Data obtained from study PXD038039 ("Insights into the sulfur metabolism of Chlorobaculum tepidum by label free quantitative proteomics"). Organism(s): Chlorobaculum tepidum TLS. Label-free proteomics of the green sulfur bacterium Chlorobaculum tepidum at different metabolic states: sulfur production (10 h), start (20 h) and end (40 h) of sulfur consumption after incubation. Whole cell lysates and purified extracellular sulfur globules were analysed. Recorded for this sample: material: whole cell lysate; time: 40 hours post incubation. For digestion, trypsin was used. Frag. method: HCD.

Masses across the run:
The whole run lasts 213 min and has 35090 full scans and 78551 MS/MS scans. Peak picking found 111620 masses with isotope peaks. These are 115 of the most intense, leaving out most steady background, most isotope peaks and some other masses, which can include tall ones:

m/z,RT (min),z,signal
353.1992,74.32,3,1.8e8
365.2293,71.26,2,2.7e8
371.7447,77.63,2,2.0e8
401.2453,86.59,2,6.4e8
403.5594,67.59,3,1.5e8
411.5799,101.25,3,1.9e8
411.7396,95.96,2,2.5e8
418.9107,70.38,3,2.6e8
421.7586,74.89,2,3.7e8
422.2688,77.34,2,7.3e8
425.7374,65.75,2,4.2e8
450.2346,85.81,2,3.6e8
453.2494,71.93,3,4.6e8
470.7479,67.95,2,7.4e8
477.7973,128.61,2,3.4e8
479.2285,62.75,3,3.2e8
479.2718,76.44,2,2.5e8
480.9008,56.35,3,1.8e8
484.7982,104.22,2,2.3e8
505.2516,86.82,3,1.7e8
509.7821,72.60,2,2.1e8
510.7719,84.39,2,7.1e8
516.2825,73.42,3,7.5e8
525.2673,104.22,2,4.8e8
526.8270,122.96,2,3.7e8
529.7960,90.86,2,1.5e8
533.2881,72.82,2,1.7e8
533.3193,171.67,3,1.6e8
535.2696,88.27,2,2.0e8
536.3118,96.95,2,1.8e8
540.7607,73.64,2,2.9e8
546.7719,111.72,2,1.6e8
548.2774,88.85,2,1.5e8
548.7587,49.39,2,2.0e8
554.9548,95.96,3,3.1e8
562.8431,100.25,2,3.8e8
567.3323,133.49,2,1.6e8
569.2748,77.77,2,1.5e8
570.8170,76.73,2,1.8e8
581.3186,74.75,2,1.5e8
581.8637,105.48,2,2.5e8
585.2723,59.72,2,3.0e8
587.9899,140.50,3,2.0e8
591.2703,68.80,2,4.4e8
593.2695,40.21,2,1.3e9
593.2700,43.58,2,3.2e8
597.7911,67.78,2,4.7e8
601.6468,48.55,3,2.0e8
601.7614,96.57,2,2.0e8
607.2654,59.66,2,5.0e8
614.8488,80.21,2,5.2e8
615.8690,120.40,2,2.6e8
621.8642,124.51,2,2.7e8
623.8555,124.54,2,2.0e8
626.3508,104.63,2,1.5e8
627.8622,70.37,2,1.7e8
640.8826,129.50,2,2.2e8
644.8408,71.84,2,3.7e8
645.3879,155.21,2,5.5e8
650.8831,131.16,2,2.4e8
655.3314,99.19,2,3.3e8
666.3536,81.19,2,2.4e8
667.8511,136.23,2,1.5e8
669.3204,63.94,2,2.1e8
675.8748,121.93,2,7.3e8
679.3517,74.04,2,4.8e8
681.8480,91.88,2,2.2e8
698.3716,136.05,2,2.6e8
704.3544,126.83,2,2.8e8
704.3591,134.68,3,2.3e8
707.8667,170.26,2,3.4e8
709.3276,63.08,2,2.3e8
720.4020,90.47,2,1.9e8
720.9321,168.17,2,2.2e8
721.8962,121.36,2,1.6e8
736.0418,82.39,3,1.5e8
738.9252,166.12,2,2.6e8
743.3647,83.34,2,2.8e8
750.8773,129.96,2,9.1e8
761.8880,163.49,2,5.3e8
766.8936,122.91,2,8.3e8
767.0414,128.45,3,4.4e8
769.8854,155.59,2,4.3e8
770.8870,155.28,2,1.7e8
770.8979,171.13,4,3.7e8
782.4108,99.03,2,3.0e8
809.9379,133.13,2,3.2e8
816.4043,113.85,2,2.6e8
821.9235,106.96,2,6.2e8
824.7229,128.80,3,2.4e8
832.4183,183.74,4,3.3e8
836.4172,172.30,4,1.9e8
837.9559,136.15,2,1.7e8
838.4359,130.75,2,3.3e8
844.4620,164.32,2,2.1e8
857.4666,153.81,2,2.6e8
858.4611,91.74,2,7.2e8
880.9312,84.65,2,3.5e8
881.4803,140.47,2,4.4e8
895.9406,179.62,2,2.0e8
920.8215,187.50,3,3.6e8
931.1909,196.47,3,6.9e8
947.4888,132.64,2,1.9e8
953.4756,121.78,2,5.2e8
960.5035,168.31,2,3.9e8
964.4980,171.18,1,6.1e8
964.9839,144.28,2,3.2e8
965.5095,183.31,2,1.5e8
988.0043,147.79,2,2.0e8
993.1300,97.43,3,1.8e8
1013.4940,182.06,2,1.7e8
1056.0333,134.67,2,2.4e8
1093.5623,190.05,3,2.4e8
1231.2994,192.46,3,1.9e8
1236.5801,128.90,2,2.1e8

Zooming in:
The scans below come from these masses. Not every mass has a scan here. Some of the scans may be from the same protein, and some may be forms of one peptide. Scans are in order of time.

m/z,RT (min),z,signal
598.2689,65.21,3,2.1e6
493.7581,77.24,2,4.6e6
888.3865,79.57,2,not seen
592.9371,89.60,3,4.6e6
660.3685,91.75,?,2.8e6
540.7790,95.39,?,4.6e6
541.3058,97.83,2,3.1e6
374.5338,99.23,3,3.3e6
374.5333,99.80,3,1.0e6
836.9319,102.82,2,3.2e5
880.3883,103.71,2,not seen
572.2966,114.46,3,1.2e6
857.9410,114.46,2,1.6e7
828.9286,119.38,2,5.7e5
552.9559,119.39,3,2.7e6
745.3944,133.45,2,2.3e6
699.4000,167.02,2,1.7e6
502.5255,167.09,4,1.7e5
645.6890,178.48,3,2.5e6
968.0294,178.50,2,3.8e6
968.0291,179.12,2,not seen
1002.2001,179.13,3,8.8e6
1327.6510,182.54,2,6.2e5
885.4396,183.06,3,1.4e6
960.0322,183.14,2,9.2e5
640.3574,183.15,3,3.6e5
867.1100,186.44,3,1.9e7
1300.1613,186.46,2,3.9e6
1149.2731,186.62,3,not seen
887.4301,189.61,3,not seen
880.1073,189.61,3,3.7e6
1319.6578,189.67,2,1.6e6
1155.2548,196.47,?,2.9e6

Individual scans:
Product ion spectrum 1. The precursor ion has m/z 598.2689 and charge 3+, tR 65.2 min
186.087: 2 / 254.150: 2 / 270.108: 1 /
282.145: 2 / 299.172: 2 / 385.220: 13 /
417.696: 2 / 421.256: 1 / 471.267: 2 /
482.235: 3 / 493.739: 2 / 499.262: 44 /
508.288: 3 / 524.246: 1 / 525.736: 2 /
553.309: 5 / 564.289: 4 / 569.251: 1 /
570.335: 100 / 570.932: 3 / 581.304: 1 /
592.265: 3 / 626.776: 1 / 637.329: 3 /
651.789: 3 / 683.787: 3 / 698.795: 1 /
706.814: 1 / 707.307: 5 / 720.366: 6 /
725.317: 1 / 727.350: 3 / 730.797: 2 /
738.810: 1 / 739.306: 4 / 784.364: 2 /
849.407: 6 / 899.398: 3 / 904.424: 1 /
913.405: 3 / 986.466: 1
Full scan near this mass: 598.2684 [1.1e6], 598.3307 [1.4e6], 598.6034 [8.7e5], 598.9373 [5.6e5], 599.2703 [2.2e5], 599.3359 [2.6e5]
Interpretation: QGLQDNSHEM[Oxidation]ESFVR [0.90]
From: magnesium chelatase (CT1955, H2VFJ5)
Fragment assignments:
421.26  y3
508.29  y4
637.33  y5
784.36  y6
913.41  y7
525.74  y8 2+
569.25  y9 2+
683.79  y11 2+
186.09  b2
299.17  b3
720.37  y6-CH4SO
849.41  y7-CH4SO
986.47  y8-CH4SO
493.74  y8-CH4SO 2+
651.79  y11-CH4SO 2+
738.81  y12-H2O 2+
739.31  y12-NH3 2+
282.15  b3-NH3
524.25  b5-H2O
725.32  b7-H2O
592.27  p-H2O 3+

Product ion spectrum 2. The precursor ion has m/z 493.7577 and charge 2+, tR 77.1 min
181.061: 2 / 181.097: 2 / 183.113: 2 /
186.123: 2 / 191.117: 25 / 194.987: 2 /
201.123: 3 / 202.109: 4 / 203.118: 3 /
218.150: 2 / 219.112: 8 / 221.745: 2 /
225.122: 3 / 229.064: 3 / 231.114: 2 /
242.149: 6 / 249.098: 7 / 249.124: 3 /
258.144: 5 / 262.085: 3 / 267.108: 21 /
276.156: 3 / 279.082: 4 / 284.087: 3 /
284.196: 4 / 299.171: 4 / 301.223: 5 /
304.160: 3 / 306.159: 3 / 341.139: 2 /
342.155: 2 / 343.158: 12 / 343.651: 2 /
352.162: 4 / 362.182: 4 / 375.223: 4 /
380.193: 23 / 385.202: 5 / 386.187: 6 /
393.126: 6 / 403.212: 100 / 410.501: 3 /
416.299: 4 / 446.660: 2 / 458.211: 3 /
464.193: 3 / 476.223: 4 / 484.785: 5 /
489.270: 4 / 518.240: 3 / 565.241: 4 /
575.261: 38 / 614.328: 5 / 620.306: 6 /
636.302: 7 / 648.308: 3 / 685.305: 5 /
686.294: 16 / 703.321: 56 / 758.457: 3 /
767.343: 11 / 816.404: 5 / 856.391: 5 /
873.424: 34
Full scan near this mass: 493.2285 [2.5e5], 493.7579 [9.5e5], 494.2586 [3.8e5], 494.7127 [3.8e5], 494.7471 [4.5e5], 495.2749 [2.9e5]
Interpretation: LGIQGDPMR [0.99]
From: magnesium chelatase (CT1955, H2VFJ5)
Fragment assignments:
306.16  y2
403.21  y3
518.24  y4
575.26  y5
703.32  y6
352.16  y6 2+
816.40  y7
873.42  y8
284.20  b3
385.20  y3-H2O
386.19  y3-NH3
685.31  y6-H2O
686.29  y6-NH3
343.16  y6-H2O 2+
343.65  y6-NH3 2+
856.39  y8-NH3
242.15  IQ internal
299.17  GIQ internal

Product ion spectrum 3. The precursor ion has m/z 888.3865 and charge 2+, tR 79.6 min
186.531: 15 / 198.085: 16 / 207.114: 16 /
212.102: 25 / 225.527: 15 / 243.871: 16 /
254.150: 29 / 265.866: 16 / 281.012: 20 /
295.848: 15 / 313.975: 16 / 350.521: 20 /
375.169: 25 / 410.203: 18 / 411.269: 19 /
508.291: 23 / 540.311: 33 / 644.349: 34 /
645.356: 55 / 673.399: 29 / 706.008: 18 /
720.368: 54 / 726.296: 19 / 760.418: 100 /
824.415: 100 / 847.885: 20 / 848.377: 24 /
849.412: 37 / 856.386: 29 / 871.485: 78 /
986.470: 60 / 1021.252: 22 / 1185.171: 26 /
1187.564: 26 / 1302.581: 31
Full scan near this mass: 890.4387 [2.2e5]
Interpretation: [Gln->pyro-Glu]-QGLQDNSHEM[Oxidation]ESFVR [0.60] or another sequence or form [0.40]
From: magnesium chelatase (CT1955, H2VFJ5), if the peptide is right
Fragment assignments:
508.29  y4
410.20  b4
726.30  b7
720.37  y6-CH4SO
849.41  y7-CH4SO
986.47  y8-CH4SO
254.15  a3
856.39  p-CH4SO 2+

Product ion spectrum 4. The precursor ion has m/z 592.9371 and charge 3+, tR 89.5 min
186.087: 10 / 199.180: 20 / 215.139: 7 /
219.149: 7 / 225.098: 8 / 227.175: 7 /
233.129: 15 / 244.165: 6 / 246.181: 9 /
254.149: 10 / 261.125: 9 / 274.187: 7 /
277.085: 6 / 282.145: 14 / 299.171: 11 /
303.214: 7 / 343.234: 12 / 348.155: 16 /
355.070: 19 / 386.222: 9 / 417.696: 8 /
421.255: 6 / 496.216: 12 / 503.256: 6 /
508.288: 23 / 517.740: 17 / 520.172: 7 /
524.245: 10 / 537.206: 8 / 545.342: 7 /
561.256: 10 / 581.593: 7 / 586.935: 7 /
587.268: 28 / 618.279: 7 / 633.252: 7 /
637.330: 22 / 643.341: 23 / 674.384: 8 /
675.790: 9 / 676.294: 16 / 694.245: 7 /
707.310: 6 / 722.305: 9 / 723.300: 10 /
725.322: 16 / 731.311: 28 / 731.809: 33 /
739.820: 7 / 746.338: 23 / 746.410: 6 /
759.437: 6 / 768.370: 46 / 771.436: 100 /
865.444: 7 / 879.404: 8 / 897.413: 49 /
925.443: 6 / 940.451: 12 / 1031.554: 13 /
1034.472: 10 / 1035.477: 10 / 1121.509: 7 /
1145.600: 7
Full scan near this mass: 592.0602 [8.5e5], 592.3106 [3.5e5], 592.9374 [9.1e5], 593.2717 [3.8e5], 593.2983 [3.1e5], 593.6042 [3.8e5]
Compared with scan 1, the neutral mass is about 16.00 Da lighter. Shared peaks include that scan's b2, b3, y3, y4 and y5. Moved by the same mass, divided by the ion's charge: that scan's y6 to 768.37, y7 to 897.41, y8 2+ to 517.74, y9 2+ to 561.26, y11 2+ to 675.79.
Interpretation: QGLQDNSHEMESFVR [0.99]
From: magnesium chelatase (CT1955, H2VFJ5)
Fragment assignments:
274.19  y2
421.26  y3
508.29  y4
637.33  y5
768.37  y6
897.41  y7
1034.47  y8
517.74  y8 2+
1121.51  y9
561.26  y9 2+
618.28  y10 2+
675.79  y11 2+
739.82  y12 2+
186.09  b2
299.17  b3
879.40  y7-H2O
731.31  y12-NH3 2+
282.15  b3-NH3
524.25  b5-H2O
725.32  b7-H2O
496.22  b9-H2O 2+
586.94  p-H2O 3+
225.10  SH internal
731.81  y12-NH3 2+ isotope
1035.48  y8 isotope
Likely co-fragmented peptide: ILM[Oxidation]EENPYPELERK, charge 3, m/z 592.97; its peaks: b2 227.18, y2 303.21, b4 503.26, y4 545.34, y5 674.38, b6 746.34, y6 771.44, y8 1031.55, y9 1145.60

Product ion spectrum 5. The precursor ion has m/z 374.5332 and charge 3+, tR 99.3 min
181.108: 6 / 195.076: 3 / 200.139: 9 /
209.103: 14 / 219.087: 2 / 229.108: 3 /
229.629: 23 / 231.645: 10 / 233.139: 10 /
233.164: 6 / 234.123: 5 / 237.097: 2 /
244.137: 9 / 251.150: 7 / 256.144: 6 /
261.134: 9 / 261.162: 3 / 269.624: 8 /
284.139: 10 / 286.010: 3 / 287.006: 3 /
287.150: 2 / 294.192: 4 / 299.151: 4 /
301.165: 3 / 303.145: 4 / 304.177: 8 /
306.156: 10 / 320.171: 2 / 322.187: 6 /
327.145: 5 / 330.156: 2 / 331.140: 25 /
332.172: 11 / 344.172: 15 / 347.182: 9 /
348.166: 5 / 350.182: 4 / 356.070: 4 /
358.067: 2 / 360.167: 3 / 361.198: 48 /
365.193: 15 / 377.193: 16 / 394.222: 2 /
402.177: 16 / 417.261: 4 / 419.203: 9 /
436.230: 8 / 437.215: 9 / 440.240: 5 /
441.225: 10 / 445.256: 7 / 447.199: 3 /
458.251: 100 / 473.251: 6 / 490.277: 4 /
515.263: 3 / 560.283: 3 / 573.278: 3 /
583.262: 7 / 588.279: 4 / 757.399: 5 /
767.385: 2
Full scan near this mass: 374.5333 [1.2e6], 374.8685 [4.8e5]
Interpretation: NIHAIDPWR [0.99]
From: magnesium chelatase (CT1955, H2VFJ5)
Fragment assignments:
361.20  y2
458.25  y3
229.63  y3 2+
573.28  y4
757.40  y6
365.19  b3
436.23  b4
344.17  y2-NH3
440.24  y3-H2O
441.23  y3-NH3
347.18  b3-H2O
348.17  b3-NH3
419.20  b4-NH3
200.14  a2
181.11  HA-CO internal
209.10  HA internal
251.15  IH internal
256.14  PW-CO internal
284.14  PW internal
322.19  IHA internal
437.22  HAID internal

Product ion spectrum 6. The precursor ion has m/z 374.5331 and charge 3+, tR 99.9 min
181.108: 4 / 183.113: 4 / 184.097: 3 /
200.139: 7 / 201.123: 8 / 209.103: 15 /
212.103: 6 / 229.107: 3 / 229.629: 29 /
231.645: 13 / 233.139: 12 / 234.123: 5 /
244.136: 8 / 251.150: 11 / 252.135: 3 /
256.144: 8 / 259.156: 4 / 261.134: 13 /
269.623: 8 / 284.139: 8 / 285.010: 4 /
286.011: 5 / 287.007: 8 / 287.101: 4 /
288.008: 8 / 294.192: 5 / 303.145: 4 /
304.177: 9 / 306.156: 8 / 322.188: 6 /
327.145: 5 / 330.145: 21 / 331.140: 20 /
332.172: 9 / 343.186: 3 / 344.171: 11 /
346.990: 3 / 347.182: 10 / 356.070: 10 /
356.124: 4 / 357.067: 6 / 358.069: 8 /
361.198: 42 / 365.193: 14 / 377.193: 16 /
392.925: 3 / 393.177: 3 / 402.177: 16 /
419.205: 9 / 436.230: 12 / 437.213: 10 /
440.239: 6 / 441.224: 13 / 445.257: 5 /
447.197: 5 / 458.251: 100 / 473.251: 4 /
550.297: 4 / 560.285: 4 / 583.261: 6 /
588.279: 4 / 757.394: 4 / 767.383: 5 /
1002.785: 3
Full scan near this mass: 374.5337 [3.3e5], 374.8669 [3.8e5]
Same precursor as scan 5. Recurring here: scan 5's b3, b4, y2, y3, y3 2+ and y6.
Interpretation: NIHAIDPWR [0.99]
From: magnesium chelatase (CT1955, H2VFJ5)
Fragment assignments:
361.20  y2
458.25  y3
229.63  y3 2+
757.39  y6
365.19  b3
436.23  b4
343.19  y2-H2O
344.17  y2-NH3
440.24  y3-H2O
441.22  y3-NH3
347.18  b3-H2O
419.21  b4-NH3
200.14  a2
322.19  IHA internal
437.21  HAID internal

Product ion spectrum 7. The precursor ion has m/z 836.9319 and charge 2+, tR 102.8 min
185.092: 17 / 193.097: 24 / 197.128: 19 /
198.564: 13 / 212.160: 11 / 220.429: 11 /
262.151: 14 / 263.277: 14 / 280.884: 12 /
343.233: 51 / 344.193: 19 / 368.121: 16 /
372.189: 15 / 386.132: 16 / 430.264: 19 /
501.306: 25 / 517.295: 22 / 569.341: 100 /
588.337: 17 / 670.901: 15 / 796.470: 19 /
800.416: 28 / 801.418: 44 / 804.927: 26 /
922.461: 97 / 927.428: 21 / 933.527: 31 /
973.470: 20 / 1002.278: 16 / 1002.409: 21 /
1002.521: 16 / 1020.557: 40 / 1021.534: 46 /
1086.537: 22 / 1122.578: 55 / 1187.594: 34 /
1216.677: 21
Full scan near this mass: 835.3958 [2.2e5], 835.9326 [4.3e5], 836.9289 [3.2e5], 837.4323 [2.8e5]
Interpretation: GYATM[Oxidation]ISHNIPPLSR [0.90]
From: magnesium chelatase (CT1955, H2VFJ5)
Fragment assignments:
262.15  y2
569.34  y5
796.47  y7
933.53  y8
1020.56  y9
1216.68  y11-CH4SO
927.43  b9-CH4SO
193.10  a2
804.93  p-CH4SO 2+
Likely co-fragmented peptide: SDGGSFTVGSNFSSPVK, charge 2, m/z 836.89; its peaks: y3 343.23, y4 430.26, y5 517.30, y9 922.46, y10 1021.53, y11 1122.58

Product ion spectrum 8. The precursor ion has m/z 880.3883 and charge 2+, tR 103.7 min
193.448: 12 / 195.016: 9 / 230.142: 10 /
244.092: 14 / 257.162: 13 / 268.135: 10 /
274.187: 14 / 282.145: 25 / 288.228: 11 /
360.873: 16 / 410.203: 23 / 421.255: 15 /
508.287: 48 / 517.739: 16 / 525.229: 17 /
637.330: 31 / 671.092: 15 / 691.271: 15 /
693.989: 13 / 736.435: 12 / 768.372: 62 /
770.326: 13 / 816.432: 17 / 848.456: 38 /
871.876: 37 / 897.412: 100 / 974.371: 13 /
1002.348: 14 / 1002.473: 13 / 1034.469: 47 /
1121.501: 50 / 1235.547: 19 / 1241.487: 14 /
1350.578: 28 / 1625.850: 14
Against scan 4, this peptide measures about 17.03 Da lighter. Recurring here: scan 4's y3, y4, y5, y6, y7, y8, y8 2+ and y9. Moved by the same mass: that scan's b3 to 282.15.
Interpretation: [Gln->pyro-Glu]-QGLQDNSHEMESFVR [0.99]
From: magnesium chelatase (CT1955, H2VFJ5)
Fragment assignments:
274.19  y2
421.26  y3
508.29  y4
637.33  y5
768.37  y6
897.41  y7
1034.47  y8
517.74  y8 2+
1121.50  y9
1235.55  y10
1350.58  y11
282.15  b3
410.20  b4
525.23  b5
257.16  y2-NH3
871.88  p-NH3 2+
244.09  QD internal

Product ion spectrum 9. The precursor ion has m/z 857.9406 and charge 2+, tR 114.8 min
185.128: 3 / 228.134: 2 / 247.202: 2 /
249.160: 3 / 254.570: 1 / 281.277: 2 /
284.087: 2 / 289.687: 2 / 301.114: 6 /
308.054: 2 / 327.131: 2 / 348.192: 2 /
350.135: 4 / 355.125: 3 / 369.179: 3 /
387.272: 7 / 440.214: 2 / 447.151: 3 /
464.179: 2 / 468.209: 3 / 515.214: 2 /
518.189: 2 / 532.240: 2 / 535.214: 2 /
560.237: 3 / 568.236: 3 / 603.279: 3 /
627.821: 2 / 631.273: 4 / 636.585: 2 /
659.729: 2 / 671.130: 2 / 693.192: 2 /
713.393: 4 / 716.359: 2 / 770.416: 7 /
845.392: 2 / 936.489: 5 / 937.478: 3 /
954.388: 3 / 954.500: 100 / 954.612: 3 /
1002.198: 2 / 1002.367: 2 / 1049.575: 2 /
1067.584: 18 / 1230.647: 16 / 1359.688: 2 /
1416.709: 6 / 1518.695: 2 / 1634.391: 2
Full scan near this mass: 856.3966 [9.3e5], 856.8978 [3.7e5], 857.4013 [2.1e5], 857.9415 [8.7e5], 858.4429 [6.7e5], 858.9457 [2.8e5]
Interpretation: ALNGEYLPSGPGGDLVR [0.99]
From: magnesium chelatase (CT1955, H2VFJ5)
Fragment assignments:
387.27  y3
713.39  y7
770.42  y8
954.50  y10
1067.58  y11
1230.65  y12
1359.69  y13
1416.71  y14
185.13  b2
936.49  y10-H2O
937.48  y10-NH3
1049.58  y11-H2O
468.21  b5-NH3
631.27  b6-NH3
228.13  LN internal
301.11  NGE internal
327.13  PGGD internal
350.14  GEY internal
440.21  PGGDL internal
464.18  NGEY internal

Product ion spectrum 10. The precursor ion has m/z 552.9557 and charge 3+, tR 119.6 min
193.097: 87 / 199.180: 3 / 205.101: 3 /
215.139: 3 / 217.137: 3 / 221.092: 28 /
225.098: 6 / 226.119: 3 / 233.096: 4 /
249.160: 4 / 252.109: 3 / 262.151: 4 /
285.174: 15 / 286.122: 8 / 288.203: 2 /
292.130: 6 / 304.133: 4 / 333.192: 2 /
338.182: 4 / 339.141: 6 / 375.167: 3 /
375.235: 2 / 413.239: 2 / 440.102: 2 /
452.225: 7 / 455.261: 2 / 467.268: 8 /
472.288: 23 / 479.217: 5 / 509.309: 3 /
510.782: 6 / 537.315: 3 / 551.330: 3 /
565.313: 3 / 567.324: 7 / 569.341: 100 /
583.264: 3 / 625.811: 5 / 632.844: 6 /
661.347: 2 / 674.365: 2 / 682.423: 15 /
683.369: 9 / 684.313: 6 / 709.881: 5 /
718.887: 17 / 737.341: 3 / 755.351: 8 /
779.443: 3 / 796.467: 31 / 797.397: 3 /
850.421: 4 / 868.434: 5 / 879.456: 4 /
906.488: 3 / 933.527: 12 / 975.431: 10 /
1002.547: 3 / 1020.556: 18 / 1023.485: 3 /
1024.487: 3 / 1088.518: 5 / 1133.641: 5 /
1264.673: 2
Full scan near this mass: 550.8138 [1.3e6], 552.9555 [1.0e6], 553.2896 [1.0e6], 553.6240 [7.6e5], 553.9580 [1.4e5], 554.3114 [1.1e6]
Relative to scan 7, this peptide measures about 16.00 Da lighter. Shared peaks include scan 7's y2, y5, y7, y8 and y9.
Interpretation: GYATMISHNIPPLSR [0.99]
From: magnesium chelatase (CT1955, H2VFJ5)
Fragment assignments:
262.15  y2
375.24  y3
472.29  y4
569.34  y5
285.17  y5 2+
682.42  y6
796.47  y7
933.53  y8
467.27  y8 2+
1020.56  y9
510.78  y9 2+
1133.64  y10
567.32  y10 2+
1264.67  y11
632.84  y11 2+
683.37  y12 2+
718.89  y13 2+
221.09  b2
292.13  b3
975.43  b9
1088.52  b10
455.26  y4-NH3
551.33  y5-H2O
779.44  y7-NH3
1002.55  y9-H2O
674.37  y12-H2O 2+
709.88  y13-H2O 2+
375.17  b4-H2O
479.22  b9-H2O 2+
193.10  a2
205.10  TM-CO internal
225.10  SH internal
233.10  TM internal
252.11  HN internal
286.12  ATM-H2O internal
304.13  ATM internal
338.18  ISH internal
339.14  SHN internal
452.23  ISHN internal

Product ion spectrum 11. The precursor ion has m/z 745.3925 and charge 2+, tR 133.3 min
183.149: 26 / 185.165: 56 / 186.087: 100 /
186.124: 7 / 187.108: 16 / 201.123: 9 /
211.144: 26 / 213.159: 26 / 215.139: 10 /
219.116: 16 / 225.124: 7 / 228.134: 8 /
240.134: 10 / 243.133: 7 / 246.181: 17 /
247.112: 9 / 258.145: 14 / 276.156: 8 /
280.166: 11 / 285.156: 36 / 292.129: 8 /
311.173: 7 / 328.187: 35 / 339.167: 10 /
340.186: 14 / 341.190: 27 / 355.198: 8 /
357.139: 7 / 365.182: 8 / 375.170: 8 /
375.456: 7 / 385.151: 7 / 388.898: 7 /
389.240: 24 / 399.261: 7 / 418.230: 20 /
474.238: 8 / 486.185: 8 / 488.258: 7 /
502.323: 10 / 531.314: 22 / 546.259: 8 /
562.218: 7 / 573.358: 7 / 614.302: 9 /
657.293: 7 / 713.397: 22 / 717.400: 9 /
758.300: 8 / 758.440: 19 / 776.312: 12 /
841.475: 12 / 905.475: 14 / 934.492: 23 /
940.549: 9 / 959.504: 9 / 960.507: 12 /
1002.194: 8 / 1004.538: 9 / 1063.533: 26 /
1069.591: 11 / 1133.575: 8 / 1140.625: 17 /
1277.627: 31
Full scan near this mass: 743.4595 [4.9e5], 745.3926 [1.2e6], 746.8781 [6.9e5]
Interpretation: IVDVETEMAIIEK [0.99]
From: magnesium chelatase (CT1955, H2VFJ5)
Fragment assignments:
276.16  y2
389.24  y3
502.32  y4
573.36  y5
934.49  y8
1063.53  y9
1277.63  y11
213.16  b2
328.19  b3
258.15  y2-H2O
185.17  a2

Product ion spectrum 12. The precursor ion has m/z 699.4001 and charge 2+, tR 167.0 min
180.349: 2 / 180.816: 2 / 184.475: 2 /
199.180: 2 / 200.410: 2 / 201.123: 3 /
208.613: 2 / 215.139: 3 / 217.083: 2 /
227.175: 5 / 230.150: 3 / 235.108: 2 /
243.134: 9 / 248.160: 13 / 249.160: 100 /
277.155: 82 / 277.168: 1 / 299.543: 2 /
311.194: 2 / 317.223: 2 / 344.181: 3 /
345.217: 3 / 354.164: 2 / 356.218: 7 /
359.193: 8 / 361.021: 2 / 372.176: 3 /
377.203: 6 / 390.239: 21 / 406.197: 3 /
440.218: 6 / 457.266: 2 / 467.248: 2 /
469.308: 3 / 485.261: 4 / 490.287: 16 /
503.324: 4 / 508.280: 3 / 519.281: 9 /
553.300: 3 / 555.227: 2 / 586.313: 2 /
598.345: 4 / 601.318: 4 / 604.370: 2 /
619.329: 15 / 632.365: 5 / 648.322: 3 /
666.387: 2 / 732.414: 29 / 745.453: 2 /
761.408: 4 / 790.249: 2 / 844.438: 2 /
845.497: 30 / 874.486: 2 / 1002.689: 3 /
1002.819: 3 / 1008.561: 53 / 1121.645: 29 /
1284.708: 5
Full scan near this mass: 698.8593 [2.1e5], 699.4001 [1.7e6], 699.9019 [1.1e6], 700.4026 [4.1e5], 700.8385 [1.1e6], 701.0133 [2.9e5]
Interpretation: LYIYLLELETK [0.99]
From: magnesium chelatase (CT1955, H2VFJ5)
Fragment assignments:
248.16  y2
377.20  y3
490.29  y4
619.33  y5
732.41  y6
845.50  y7
1008.56  y8
1121.65  y9
1284.71  y10
277.16  b2
390.24  b3
553.30  b4
666.39  b5
230.15  y2-H2O
359.19  y3-H2O
601.32  y5-H2O
249.16  a2
199.18  LL-CO internal
215.14  LE-CO internal
227.18  LL internal
243.13  LE internal
344.18  LET internal
354.16  ELE-H2O internal
356.22  LLE internal
372.18  ELE internal
440.22  YIY internal
485.26  LELE internal
503.32  IYLL internal
519.28  YLLE internal

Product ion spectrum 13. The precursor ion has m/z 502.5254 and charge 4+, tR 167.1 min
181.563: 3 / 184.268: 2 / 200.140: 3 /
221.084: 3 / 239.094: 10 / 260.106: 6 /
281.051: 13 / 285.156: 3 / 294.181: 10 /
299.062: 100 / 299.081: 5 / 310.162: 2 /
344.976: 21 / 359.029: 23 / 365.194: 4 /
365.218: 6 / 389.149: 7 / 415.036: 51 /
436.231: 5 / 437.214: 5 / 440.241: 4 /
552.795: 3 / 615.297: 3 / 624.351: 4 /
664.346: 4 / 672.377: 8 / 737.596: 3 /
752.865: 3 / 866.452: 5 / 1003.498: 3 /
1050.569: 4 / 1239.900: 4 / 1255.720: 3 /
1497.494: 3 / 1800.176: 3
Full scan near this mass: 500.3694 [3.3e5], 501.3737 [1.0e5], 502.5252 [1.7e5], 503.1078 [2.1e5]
Compared with scan 5, the neutral mass is about 885.49 Da heavier. Recurring here: scan 5's b3 and b4. Shifted by that mass, divided by the ion's charge: scan 5's y3 2+ to 672.38 (y11 2+ here).
Interpretation: NIHAIDPWRIPSELAFK [0.90]
From: magnesium chelatase (CT1955, H2VFJ5)
Fragment assignments:
294.18  y2
365.22  y3
672.38  y11 2+
365.19  b3
436.23  b4
664.35  b6
200.14  a2

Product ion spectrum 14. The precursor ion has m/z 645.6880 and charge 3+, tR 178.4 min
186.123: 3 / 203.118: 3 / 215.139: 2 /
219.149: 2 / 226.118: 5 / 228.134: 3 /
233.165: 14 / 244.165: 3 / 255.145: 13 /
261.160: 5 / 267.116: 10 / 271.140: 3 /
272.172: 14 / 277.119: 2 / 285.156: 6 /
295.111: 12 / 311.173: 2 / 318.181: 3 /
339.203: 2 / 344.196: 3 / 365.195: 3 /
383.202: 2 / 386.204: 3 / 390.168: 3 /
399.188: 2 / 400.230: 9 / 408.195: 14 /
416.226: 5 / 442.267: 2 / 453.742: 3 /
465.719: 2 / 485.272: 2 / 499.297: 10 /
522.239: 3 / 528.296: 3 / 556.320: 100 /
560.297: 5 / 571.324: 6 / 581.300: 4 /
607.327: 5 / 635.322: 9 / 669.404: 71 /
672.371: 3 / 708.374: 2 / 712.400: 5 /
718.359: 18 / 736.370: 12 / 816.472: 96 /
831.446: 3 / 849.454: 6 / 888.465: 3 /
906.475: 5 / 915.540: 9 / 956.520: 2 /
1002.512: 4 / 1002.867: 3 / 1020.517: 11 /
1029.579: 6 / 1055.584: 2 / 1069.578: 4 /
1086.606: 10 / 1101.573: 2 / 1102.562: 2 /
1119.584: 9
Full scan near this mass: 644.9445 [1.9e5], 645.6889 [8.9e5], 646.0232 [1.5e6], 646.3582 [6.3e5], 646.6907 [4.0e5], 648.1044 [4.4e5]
Interpretation: M[Oxidation]FLGGLTLGNVFIGVQPR [0.99]
From: magnesium chelatase (CT1955, H2VFJ5)
Fragment assignments:
272.17  y2
400.23  y3
499.30  y4
556.32  y5
669.40  y6
816.47  y7
915.54  y8
1029.58  y9
1086.61  y10
295.11  b2
408.20  b3
522.24  b5
635.32  b6
736.37  b7
849.45  b8
906.48  b9
1020.52  b10
1119.58  b11
255.15  y2-NH3
383.20  y3-NH3
1069.58  y10-NH3
344.20  b3-CH4SO
571.32  b6-CH4SO
672.37  b7-CH4SO
718.36  b7-H2O
831.45  b8-H2O
888.47  b9-H2O
956.52  b10-CH4SO
1002.51  b10-H2O
1055.58  b11-CH4SO
1101.57  b11-H2O
1102.56  b11-NH3
267.12  a2
607.33  a6
708.37  a7
215.14  LT internal
226.12  QP internal
228.13  VQ internal
233.17  FL-CO internal
261.16  FL internal
271.14  GNV internal
285.16  LGN internal
318.18  FLG internal
386.20  TLGN internal

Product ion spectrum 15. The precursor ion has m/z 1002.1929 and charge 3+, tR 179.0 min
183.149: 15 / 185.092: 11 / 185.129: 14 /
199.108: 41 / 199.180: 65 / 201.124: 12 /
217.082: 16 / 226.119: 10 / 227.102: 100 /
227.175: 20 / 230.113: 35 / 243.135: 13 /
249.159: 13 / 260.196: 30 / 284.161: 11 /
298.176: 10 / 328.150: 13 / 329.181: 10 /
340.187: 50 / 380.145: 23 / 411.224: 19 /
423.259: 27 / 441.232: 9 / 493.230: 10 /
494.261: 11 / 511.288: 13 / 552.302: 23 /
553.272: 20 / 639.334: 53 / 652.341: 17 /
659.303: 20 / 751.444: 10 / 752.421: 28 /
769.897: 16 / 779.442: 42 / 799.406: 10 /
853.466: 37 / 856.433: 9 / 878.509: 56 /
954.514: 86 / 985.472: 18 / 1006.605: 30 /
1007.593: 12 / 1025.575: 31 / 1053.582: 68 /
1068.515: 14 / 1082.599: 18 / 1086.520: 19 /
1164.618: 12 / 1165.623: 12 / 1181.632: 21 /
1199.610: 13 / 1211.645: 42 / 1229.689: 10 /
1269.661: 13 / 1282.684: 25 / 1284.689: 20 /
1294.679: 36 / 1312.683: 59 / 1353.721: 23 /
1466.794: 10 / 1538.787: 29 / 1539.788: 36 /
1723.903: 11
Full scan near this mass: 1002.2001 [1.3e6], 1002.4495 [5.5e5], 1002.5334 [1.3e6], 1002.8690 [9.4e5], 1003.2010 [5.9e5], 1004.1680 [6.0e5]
Interpretation: LISNTLHVFGETPELATQVTTISEYLK [0.90]
From: magnesium chelatase (CT1955, H2VFJ5)
Fragment assignments:
260.20  y2
423.26  y3
552.30  y4
639.33  y5
752.42  y6
853.47  y7
954.51  y8
1053.58  y9
1181.63  y10
1282.68  y11
1353.72  y12
1466.79  y13
227.18  b2
779.44  b7
878.51  b8
1025.58  b9
1082.60  b10
1211.65  b11
1312.68  b12
1538.79  b14
769.90  b14 2+
1164.62  y10-NH3
411.22  b4-NH3
511.29  b5-H2O
1294.68  b12-H2O
199.18  a2
751.44  a7
1284.69  a12
185.13  LA internal
199.11  TP internal
201.12  IS internal
217.08  SE internal
227.10  PE internal
230.11  TQ internal
243.14  EL internal
328.15  ETP internal
329.18  NTL internal
340.19  PEL internal
380.15  SEY internal
441.23  TPEL internal
493.23  ISEY internal
1165.62  y10-NH3 isotope
1539.79  b14 isotope

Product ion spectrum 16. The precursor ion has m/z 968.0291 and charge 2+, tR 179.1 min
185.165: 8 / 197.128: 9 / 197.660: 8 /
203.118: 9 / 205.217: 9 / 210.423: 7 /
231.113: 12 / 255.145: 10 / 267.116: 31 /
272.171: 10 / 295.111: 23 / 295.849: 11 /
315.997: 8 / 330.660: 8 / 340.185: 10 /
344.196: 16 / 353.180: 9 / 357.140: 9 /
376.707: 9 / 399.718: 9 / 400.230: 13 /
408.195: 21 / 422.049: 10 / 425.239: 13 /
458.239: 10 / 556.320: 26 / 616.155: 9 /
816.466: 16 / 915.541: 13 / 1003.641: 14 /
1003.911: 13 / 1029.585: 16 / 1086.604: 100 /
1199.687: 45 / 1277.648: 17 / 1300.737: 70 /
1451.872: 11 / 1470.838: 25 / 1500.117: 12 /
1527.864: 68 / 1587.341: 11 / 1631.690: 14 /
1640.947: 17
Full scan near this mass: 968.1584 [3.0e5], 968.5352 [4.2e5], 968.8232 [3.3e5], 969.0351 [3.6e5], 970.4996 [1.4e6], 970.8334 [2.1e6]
The same neutral mass as scan 14, at another charge. Recurring here: that scan's b3, y2, y3, y5, y7, y8, y9 and y10.
Interpretation: M[Oxidation]FLGGLTLGNVFIGVQPR [0.99]
From: magnesium chelatase (CT1955, H2VFJ5)
Fragment assignments:
272.17  y2
400.23  y3
556.32  y5
816.47  y7
915.54  y8
1029.59  y9
1086.60  y10
1199.69  y11
1300.74  y12
1470.84  y14
1527.86  y15
1640.95  y16
295.11  b2
408.20  b3
255.15  y2-NH3
231.11  b2-CH4SO
344.20  b3-CH4SO
458.24  b5-CH4SO
267.12  a2

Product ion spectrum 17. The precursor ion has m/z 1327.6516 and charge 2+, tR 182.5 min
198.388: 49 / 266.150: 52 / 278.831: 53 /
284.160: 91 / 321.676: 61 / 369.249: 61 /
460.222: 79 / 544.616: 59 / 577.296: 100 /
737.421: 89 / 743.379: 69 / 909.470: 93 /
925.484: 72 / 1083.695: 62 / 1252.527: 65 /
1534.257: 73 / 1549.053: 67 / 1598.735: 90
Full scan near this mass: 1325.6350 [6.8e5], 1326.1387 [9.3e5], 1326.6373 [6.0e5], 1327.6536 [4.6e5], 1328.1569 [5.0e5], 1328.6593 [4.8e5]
Interpretation: SLPSVIM[Oxidation]QAIGESETWGDYAALATK [0.60] or another sequence or form [0.40]
From: magnesium chelatase (CT1955, H2VFJ5), if the peptide is right
Fragment assignments:
737.42  y7
909.47  y9
1598.74  y15
925.48  b9-H2O
266.15  PSV-H2O internal
284.16  PSV internal
460.22  IM[Oxidation]QA internal

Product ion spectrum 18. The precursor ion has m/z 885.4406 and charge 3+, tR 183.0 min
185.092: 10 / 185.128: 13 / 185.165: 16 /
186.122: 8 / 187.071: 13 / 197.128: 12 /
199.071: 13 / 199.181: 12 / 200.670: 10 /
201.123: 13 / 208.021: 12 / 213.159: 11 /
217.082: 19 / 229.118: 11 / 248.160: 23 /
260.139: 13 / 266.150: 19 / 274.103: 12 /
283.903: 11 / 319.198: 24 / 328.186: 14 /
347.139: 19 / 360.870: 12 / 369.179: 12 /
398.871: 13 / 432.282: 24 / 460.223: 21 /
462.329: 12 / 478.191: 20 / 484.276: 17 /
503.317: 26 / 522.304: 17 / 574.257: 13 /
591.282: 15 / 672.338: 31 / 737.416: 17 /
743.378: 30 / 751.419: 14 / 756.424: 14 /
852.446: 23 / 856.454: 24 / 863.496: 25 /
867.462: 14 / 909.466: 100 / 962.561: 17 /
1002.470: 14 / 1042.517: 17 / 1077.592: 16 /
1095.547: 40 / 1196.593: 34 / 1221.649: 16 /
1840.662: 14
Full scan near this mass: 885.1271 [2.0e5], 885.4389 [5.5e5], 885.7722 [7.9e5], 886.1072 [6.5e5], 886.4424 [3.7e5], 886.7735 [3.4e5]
Interpretation: SLPSVIM[Oxidation]QAIGESETWGDYAALATK [0.90]
From: magnesium chelatase (CT1955, H2VFJ5)
Fragment assignments:
248.16  y2
319.20  y3
432.28  y4
503.32  y5
737.42  y7
852.45  y8
909.47  y9
1095.55  y10
1196.59  y11
201.12  b2
484.28  b5
274.10  GES internal
347.14  M[Oxidation]QA internal
460.22  IM[Oxidation]QA internal
672.34  PSVIM[Oxidation]Q internal

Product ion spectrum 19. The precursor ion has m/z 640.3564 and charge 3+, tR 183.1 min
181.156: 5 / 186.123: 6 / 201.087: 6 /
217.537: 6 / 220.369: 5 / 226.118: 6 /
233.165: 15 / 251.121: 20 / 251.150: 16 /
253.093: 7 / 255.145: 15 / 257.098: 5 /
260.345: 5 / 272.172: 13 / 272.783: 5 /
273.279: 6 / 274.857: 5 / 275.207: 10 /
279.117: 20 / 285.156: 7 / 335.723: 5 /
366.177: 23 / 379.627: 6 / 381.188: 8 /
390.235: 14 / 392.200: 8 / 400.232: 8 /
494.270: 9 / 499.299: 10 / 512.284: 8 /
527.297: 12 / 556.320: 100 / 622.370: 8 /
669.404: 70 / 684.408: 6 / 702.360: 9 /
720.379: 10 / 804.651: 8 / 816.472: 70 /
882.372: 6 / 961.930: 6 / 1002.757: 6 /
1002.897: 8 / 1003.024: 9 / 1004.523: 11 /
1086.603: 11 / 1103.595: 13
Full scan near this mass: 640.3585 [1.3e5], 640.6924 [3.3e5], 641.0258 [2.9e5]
Relative to scan 14, this peptide measures about 15.99 Da lighter. Shared peaks include that scan's y2, y3, y4, y5, y6, y7 and y10. Shifted by that mass: scan 14's b2 to 279.12, b3 to 392.20, b7 to 720.38, b10 to 1004.52, b11 to 1103.60.
Interpretation: MFLGGLTLGNVFIGVQPR [0.99]
From: magnesium chelatase (CT1955, H2VFJ5)
Fragment assignments:
272.17  y2
400.23  y3
499.30  y4
556.32  y5
669.40  y6
816.47  y7
1086.60  y10
279.12  b2
392.20  b3
720.38  b7
1004.52  b10
1103.60  b11
255.15  y2-NH3
702.36  b7-H2O
251.12  a2
226.12  QP internal
285.16  LGN internal

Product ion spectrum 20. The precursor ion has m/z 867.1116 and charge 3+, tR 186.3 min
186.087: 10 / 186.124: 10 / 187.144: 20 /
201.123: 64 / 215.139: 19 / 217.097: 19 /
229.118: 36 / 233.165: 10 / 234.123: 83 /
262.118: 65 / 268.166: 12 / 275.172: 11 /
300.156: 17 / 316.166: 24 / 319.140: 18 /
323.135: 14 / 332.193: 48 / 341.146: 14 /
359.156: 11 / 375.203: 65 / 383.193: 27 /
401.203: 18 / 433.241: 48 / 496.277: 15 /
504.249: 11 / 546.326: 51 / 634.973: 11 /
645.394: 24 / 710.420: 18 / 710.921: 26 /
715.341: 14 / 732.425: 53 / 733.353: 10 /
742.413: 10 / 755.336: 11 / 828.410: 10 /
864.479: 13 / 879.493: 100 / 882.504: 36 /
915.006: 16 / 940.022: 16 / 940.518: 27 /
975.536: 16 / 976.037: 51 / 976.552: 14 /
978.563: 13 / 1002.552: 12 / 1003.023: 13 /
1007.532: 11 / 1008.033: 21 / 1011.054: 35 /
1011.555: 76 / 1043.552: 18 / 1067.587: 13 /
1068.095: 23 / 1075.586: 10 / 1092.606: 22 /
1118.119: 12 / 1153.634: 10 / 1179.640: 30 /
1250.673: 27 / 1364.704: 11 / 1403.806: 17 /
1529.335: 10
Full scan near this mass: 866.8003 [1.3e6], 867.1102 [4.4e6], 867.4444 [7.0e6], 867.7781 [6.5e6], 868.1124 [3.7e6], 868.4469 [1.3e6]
Interpretation: NFIEQTIFGNANASNVFSVLTGGAK [0.99]
From: magnesium chelatase (CT1955, H2VFJ5)
Fragment assignments:
275.17  y3
332.19  y4
433.24  y5
546.33  y6
645.39  y7
732.43  y8
879.49  y9
978.56  y10
1092.61  y11
1179.64  y12
1250.67  y13
262.12  b2
375.20  b3
504.25  b4
733.35  b6
201.12  y2-NH3
1075.59  y11-NH3
715.34  b6-H2O
234.12  a2
186.09  NA internal
187.14  TI-CO internal
215.14  TI internal
319.14  FGN internal
341.15  EQT-H2O internal
359.16  EQT internal

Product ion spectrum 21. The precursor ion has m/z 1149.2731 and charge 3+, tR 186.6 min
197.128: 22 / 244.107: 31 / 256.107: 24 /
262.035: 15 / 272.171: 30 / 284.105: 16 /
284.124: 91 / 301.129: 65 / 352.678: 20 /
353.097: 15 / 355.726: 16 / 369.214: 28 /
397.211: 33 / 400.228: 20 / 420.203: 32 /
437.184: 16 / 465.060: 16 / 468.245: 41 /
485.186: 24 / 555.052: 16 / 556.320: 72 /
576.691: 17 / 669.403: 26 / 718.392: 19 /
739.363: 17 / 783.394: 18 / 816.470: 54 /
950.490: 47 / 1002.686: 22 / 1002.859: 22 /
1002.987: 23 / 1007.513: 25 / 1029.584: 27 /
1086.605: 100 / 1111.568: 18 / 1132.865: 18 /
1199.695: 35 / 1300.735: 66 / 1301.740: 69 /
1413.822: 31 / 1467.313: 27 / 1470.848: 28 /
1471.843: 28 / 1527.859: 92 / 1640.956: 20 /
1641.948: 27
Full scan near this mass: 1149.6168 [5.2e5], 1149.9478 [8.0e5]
Interpretation: WGGFPGEIAPVGVDKM[Oxidation]FLGGLTLGNVFIGVQPR selected as M+1 [0.80] or WGGFP[Oxidation]GEIAPVGVDKMFLGGLTLGNVFIGVQPR selected as M+1 [0.15]
Localization is not certain.
From: magnesium chelatase (CT1955, H2VFJ5)
Fragment assignments, taking the likeliest candidate:
272.17  y2
400.23  y3
556.32  y5
669.40  y6
816.47  y7
1029.58  y9
1086.61  y10
1199.70  y11
1300.74  y12
1413.82  y13
1470.85  y14
1527.86  y15
1640.96  y16
244.11  b2
301.13  b3
1111.57  b11
197.13  PV internal
284.12  PGE internal
397.21  PGEI internal
468.25  PGEIA internal
1301.74  y12 isotope
1471.84  y14 isotope
1641.95  y16 isotope

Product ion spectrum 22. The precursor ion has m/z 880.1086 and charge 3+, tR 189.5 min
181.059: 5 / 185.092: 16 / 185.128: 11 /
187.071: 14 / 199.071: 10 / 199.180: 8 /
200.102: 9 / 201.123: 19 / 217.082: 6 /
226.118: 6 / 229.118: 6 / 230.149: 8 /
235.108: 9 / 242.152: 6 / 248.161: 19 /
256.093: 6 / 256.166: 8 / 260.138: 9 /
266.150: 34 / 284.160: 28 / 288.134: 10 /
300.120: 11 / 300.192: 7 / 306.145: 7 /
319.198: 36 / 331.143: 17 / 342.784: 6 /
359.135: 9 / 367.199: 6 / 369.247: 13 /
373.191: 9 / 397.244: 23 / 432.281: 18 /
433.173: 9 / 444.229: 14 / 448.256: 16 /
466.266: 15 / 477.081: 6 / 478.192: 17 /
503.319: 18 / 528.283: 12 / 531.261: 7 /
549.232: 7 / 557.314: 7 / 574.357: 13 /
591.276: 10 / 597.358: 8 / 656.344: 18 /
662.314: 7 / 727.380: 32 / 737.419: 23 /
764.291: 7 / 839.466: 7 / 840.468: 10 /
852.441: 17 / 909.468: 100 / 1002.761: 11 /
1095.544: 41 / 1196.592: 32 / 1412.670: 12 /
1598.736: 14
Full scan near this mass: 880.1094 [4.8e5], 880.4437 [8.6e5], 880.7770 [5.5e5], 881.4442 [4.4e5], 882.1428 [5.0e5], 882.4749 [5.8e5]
Against scan 18, this peptide measures about 16.00 Da lighter. Recurring here: scan 18's y3, y4, y5, y7, y8, y9, y10 and y11.
Interpretation: SLPSVIMQAIGESETWGDYAALATK [0.99]
From: magnesium chelatase (CT1955, H2VFJ5)
Fragment assignments:
248.16  y2
319.20  y3
432.28  y4
503.32  y5
574.36  y6
737.42  y7
852.44  y8
909.47  y9
1095.54  y10
1196.59  y11
1412.67  y13
1598.74  y15
201.12  b2
597.36  b6
230.15  y2-H2O
367.20  b4-H2O
466.27  b5-H2O
185.09  PS internal
185.13  AI internal
187.07  GE internal
199.07  ES-H2O internal
200.10  QA internal
217.08  ES internal
235.11  YA internal
242.15  AIG internal
256.17  AAL internal
260.14  TW-CO internal
266.15  PSV-H2O internal
284.16  PSV internal
288.13  TW internal
300.19  SVI internal
306.15  YAA internal
331.14  MQA internal
359.14  WGD internal
373.19  IMQ internal
397.24  LPSV internal
444.23  IMQA internal
528.28  PSVIM internal
656.34  PSVIMQ internal

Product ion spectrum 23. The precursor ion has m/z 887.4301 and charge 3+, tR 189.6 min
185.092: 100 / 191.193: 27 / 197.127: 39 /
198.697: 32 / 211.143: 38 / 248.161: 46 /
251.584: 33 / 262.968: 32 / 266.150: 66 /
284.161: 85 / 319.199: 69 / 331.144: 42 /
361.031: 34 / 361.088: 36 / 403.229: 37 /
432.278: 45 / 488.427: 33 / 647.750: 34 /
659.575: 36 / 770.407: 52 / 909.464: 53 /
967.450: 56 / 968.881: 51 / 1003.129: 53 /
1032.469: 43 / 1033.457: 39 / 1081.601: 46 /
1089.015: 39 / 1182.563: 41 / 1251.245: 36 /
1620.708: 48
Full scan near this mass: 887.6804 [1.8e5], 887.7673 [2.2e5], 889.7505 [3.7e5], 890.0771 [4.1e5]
Interpretation: SLPSVIMQAIGESETWGDYAALATK plus a sodium ion in place of a proton (+21.982 Da), site not determined [0.40] or another sequence or form [0.60]
From: magnesium chelatase (CT1955, H2VFJ5), if the peptide is right
Fragment assignments:
248.16  y2
319.20  y3
432.28  y4
909.46  y9
1620.71  y15
1032.47  y19 2+
1089.02  y20 2+
266.15  PSV-H2O internal
284.16  PSV internal
331.14  MQA internal

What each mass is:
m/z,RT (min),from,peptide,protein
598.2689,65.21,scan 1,QGLQDNSHEM[Oxidation]ESFVR,magnesium chelatase (H2VFJ5)
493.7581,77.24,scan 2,LGIQGDPMR,magnesium chelatase (H2VFJ5)
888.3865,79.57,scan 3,[Gln->pyro-Glu]-QGLQDNSHEM[Oxidation]ESFVR (uncertain),"magnesium chelatase (H2VFJ5), if the peptide is right"
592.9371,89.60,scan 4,QGLQDNSHEMESFVR,magnesium chelatase (H2VFJ5)
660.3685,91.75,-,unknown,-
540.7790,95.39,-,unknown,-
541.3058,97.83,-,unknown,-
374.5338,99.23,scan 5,NIHAIDPWR,magnesium chelatase (H2VFJ5)
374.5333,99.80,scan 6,NIHAIDPWR,magnesium chelatase (H2VFJ5)
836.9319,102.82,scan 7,GYATM[Oxidation]ISHNIPPLSR,magnesium chelatase (H2VFJ5)
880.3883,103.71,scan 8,[Gln->pyro-Glu]-QGLQDNSHEMESFVR,magnesium chelatase (H2VFJ5)
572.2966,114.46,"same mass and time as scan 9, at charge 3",ALNGEYLPSGPGGDLVR,magnesium chelatase (H2VFJ5)
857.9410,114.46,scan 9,ALNGEYLPSGPGGDLVR,magnesium chelatase (H2VFJ5)
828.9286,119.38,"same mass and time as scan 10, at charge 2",GYATMISHNIPPLSR,magnesium chelatase (H2VFJ5)
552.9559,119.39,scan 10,GYATMISHNIPPLSR,magnesium chelatase (H2VFJ5)
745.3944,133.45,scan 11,IVDVETEMAIIEK,magnesium chelatase (H2VFJ5)
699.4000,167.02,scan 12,LYIYLLELETK,magnesium chelatase (H2VFJ5)
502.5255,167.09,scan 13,NIHAIDPWRIPSELAFK,magnesium chelatase (H2VFJ5)
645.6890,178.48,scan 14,M[Oxidation]FLGGLTLGNVFIGVQPR,magnesium chelatase (H2VFJ5)
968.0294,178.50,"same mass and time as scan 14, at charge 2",M[Oxidation]FLGGLTLGNVFIGVQPR,magnesium chelatase (H2VFJ5)
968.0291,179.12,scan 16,M[Oxidation]FLGGLTLGNVFIGVQPR,magnesium chelatase (H2VFJ5)
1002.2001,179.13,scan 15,LISNTLHVFGETPELATQVTTISEYLK,magnesium chelatase (H2VFJ5)
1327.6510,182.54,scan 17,SLPSVIM[Oxidation]QAIGESETWGDYAALATK (uncertain),"magnesium chelatase (H2VFJ5), if the peptide is right"
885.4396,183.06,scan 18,SLPSVIM[Oxidation]QAIGESETWGDYAALATK,magnesium chelatase (H2VFJ5)
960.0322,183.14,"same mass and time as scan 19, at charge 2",MFLGGLTLGNVFIGVQPR,magnesium chelatase (H2VFJ5)
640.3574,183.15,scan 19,MFLGGLTLGNVFIGVQPR,magnesium chelatase (H2VFJ5)
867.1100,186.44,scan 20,NFIEQTIFGNANASNVFSVLTGGAK,magnesium chelatase (H2VFJ5)
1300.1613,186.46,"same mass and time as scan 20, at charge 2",NFIEQTIFGNANASNVFSVLTGGAK,magnesium chelatase (H2VFJ5)
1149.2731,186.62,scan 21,WGGFPGEIAPVGVDKM[Oxidation]FLGGLTLGNVFIGVQPR selected as M+1 (site uncertain),magnesium chelatase (H2VFJ5)
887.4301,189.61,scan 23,"SLPSVIMQAIGESETWGDYAALATK and a sodium ion in place of a proton (+21.982 Da), position not fixed by the fragments (only a guess)","magnesium chelatase (H2VFJ5), if the peptide is right"
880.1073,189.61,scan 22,SLPSVIMQAIGESETWGDYAALATK,magnesium chelatase (H2VFJ5)
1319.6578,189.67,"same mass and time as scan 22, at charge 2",SLPSVIMQAIGESETWGDYAALATK,magnesium chelatase (H2VFJ5)
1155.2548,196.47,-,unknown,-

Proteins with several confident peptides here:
- Scans 1, 2, 4, 5, 6, 7, 8, 9, 10, 11, 12, 13, 14, 15, 16, 18, 19, 20, 21 and 22: 13 peptides of magnesium chelatase (CT1955, H2VFJ5). These scans cover residues 528-569, 651-665, 690-702, 727-764, 771-795, 816-840, 861-892 and 903-919 of its 1295 residues. Scans 3, 17 and 23 may belong here too.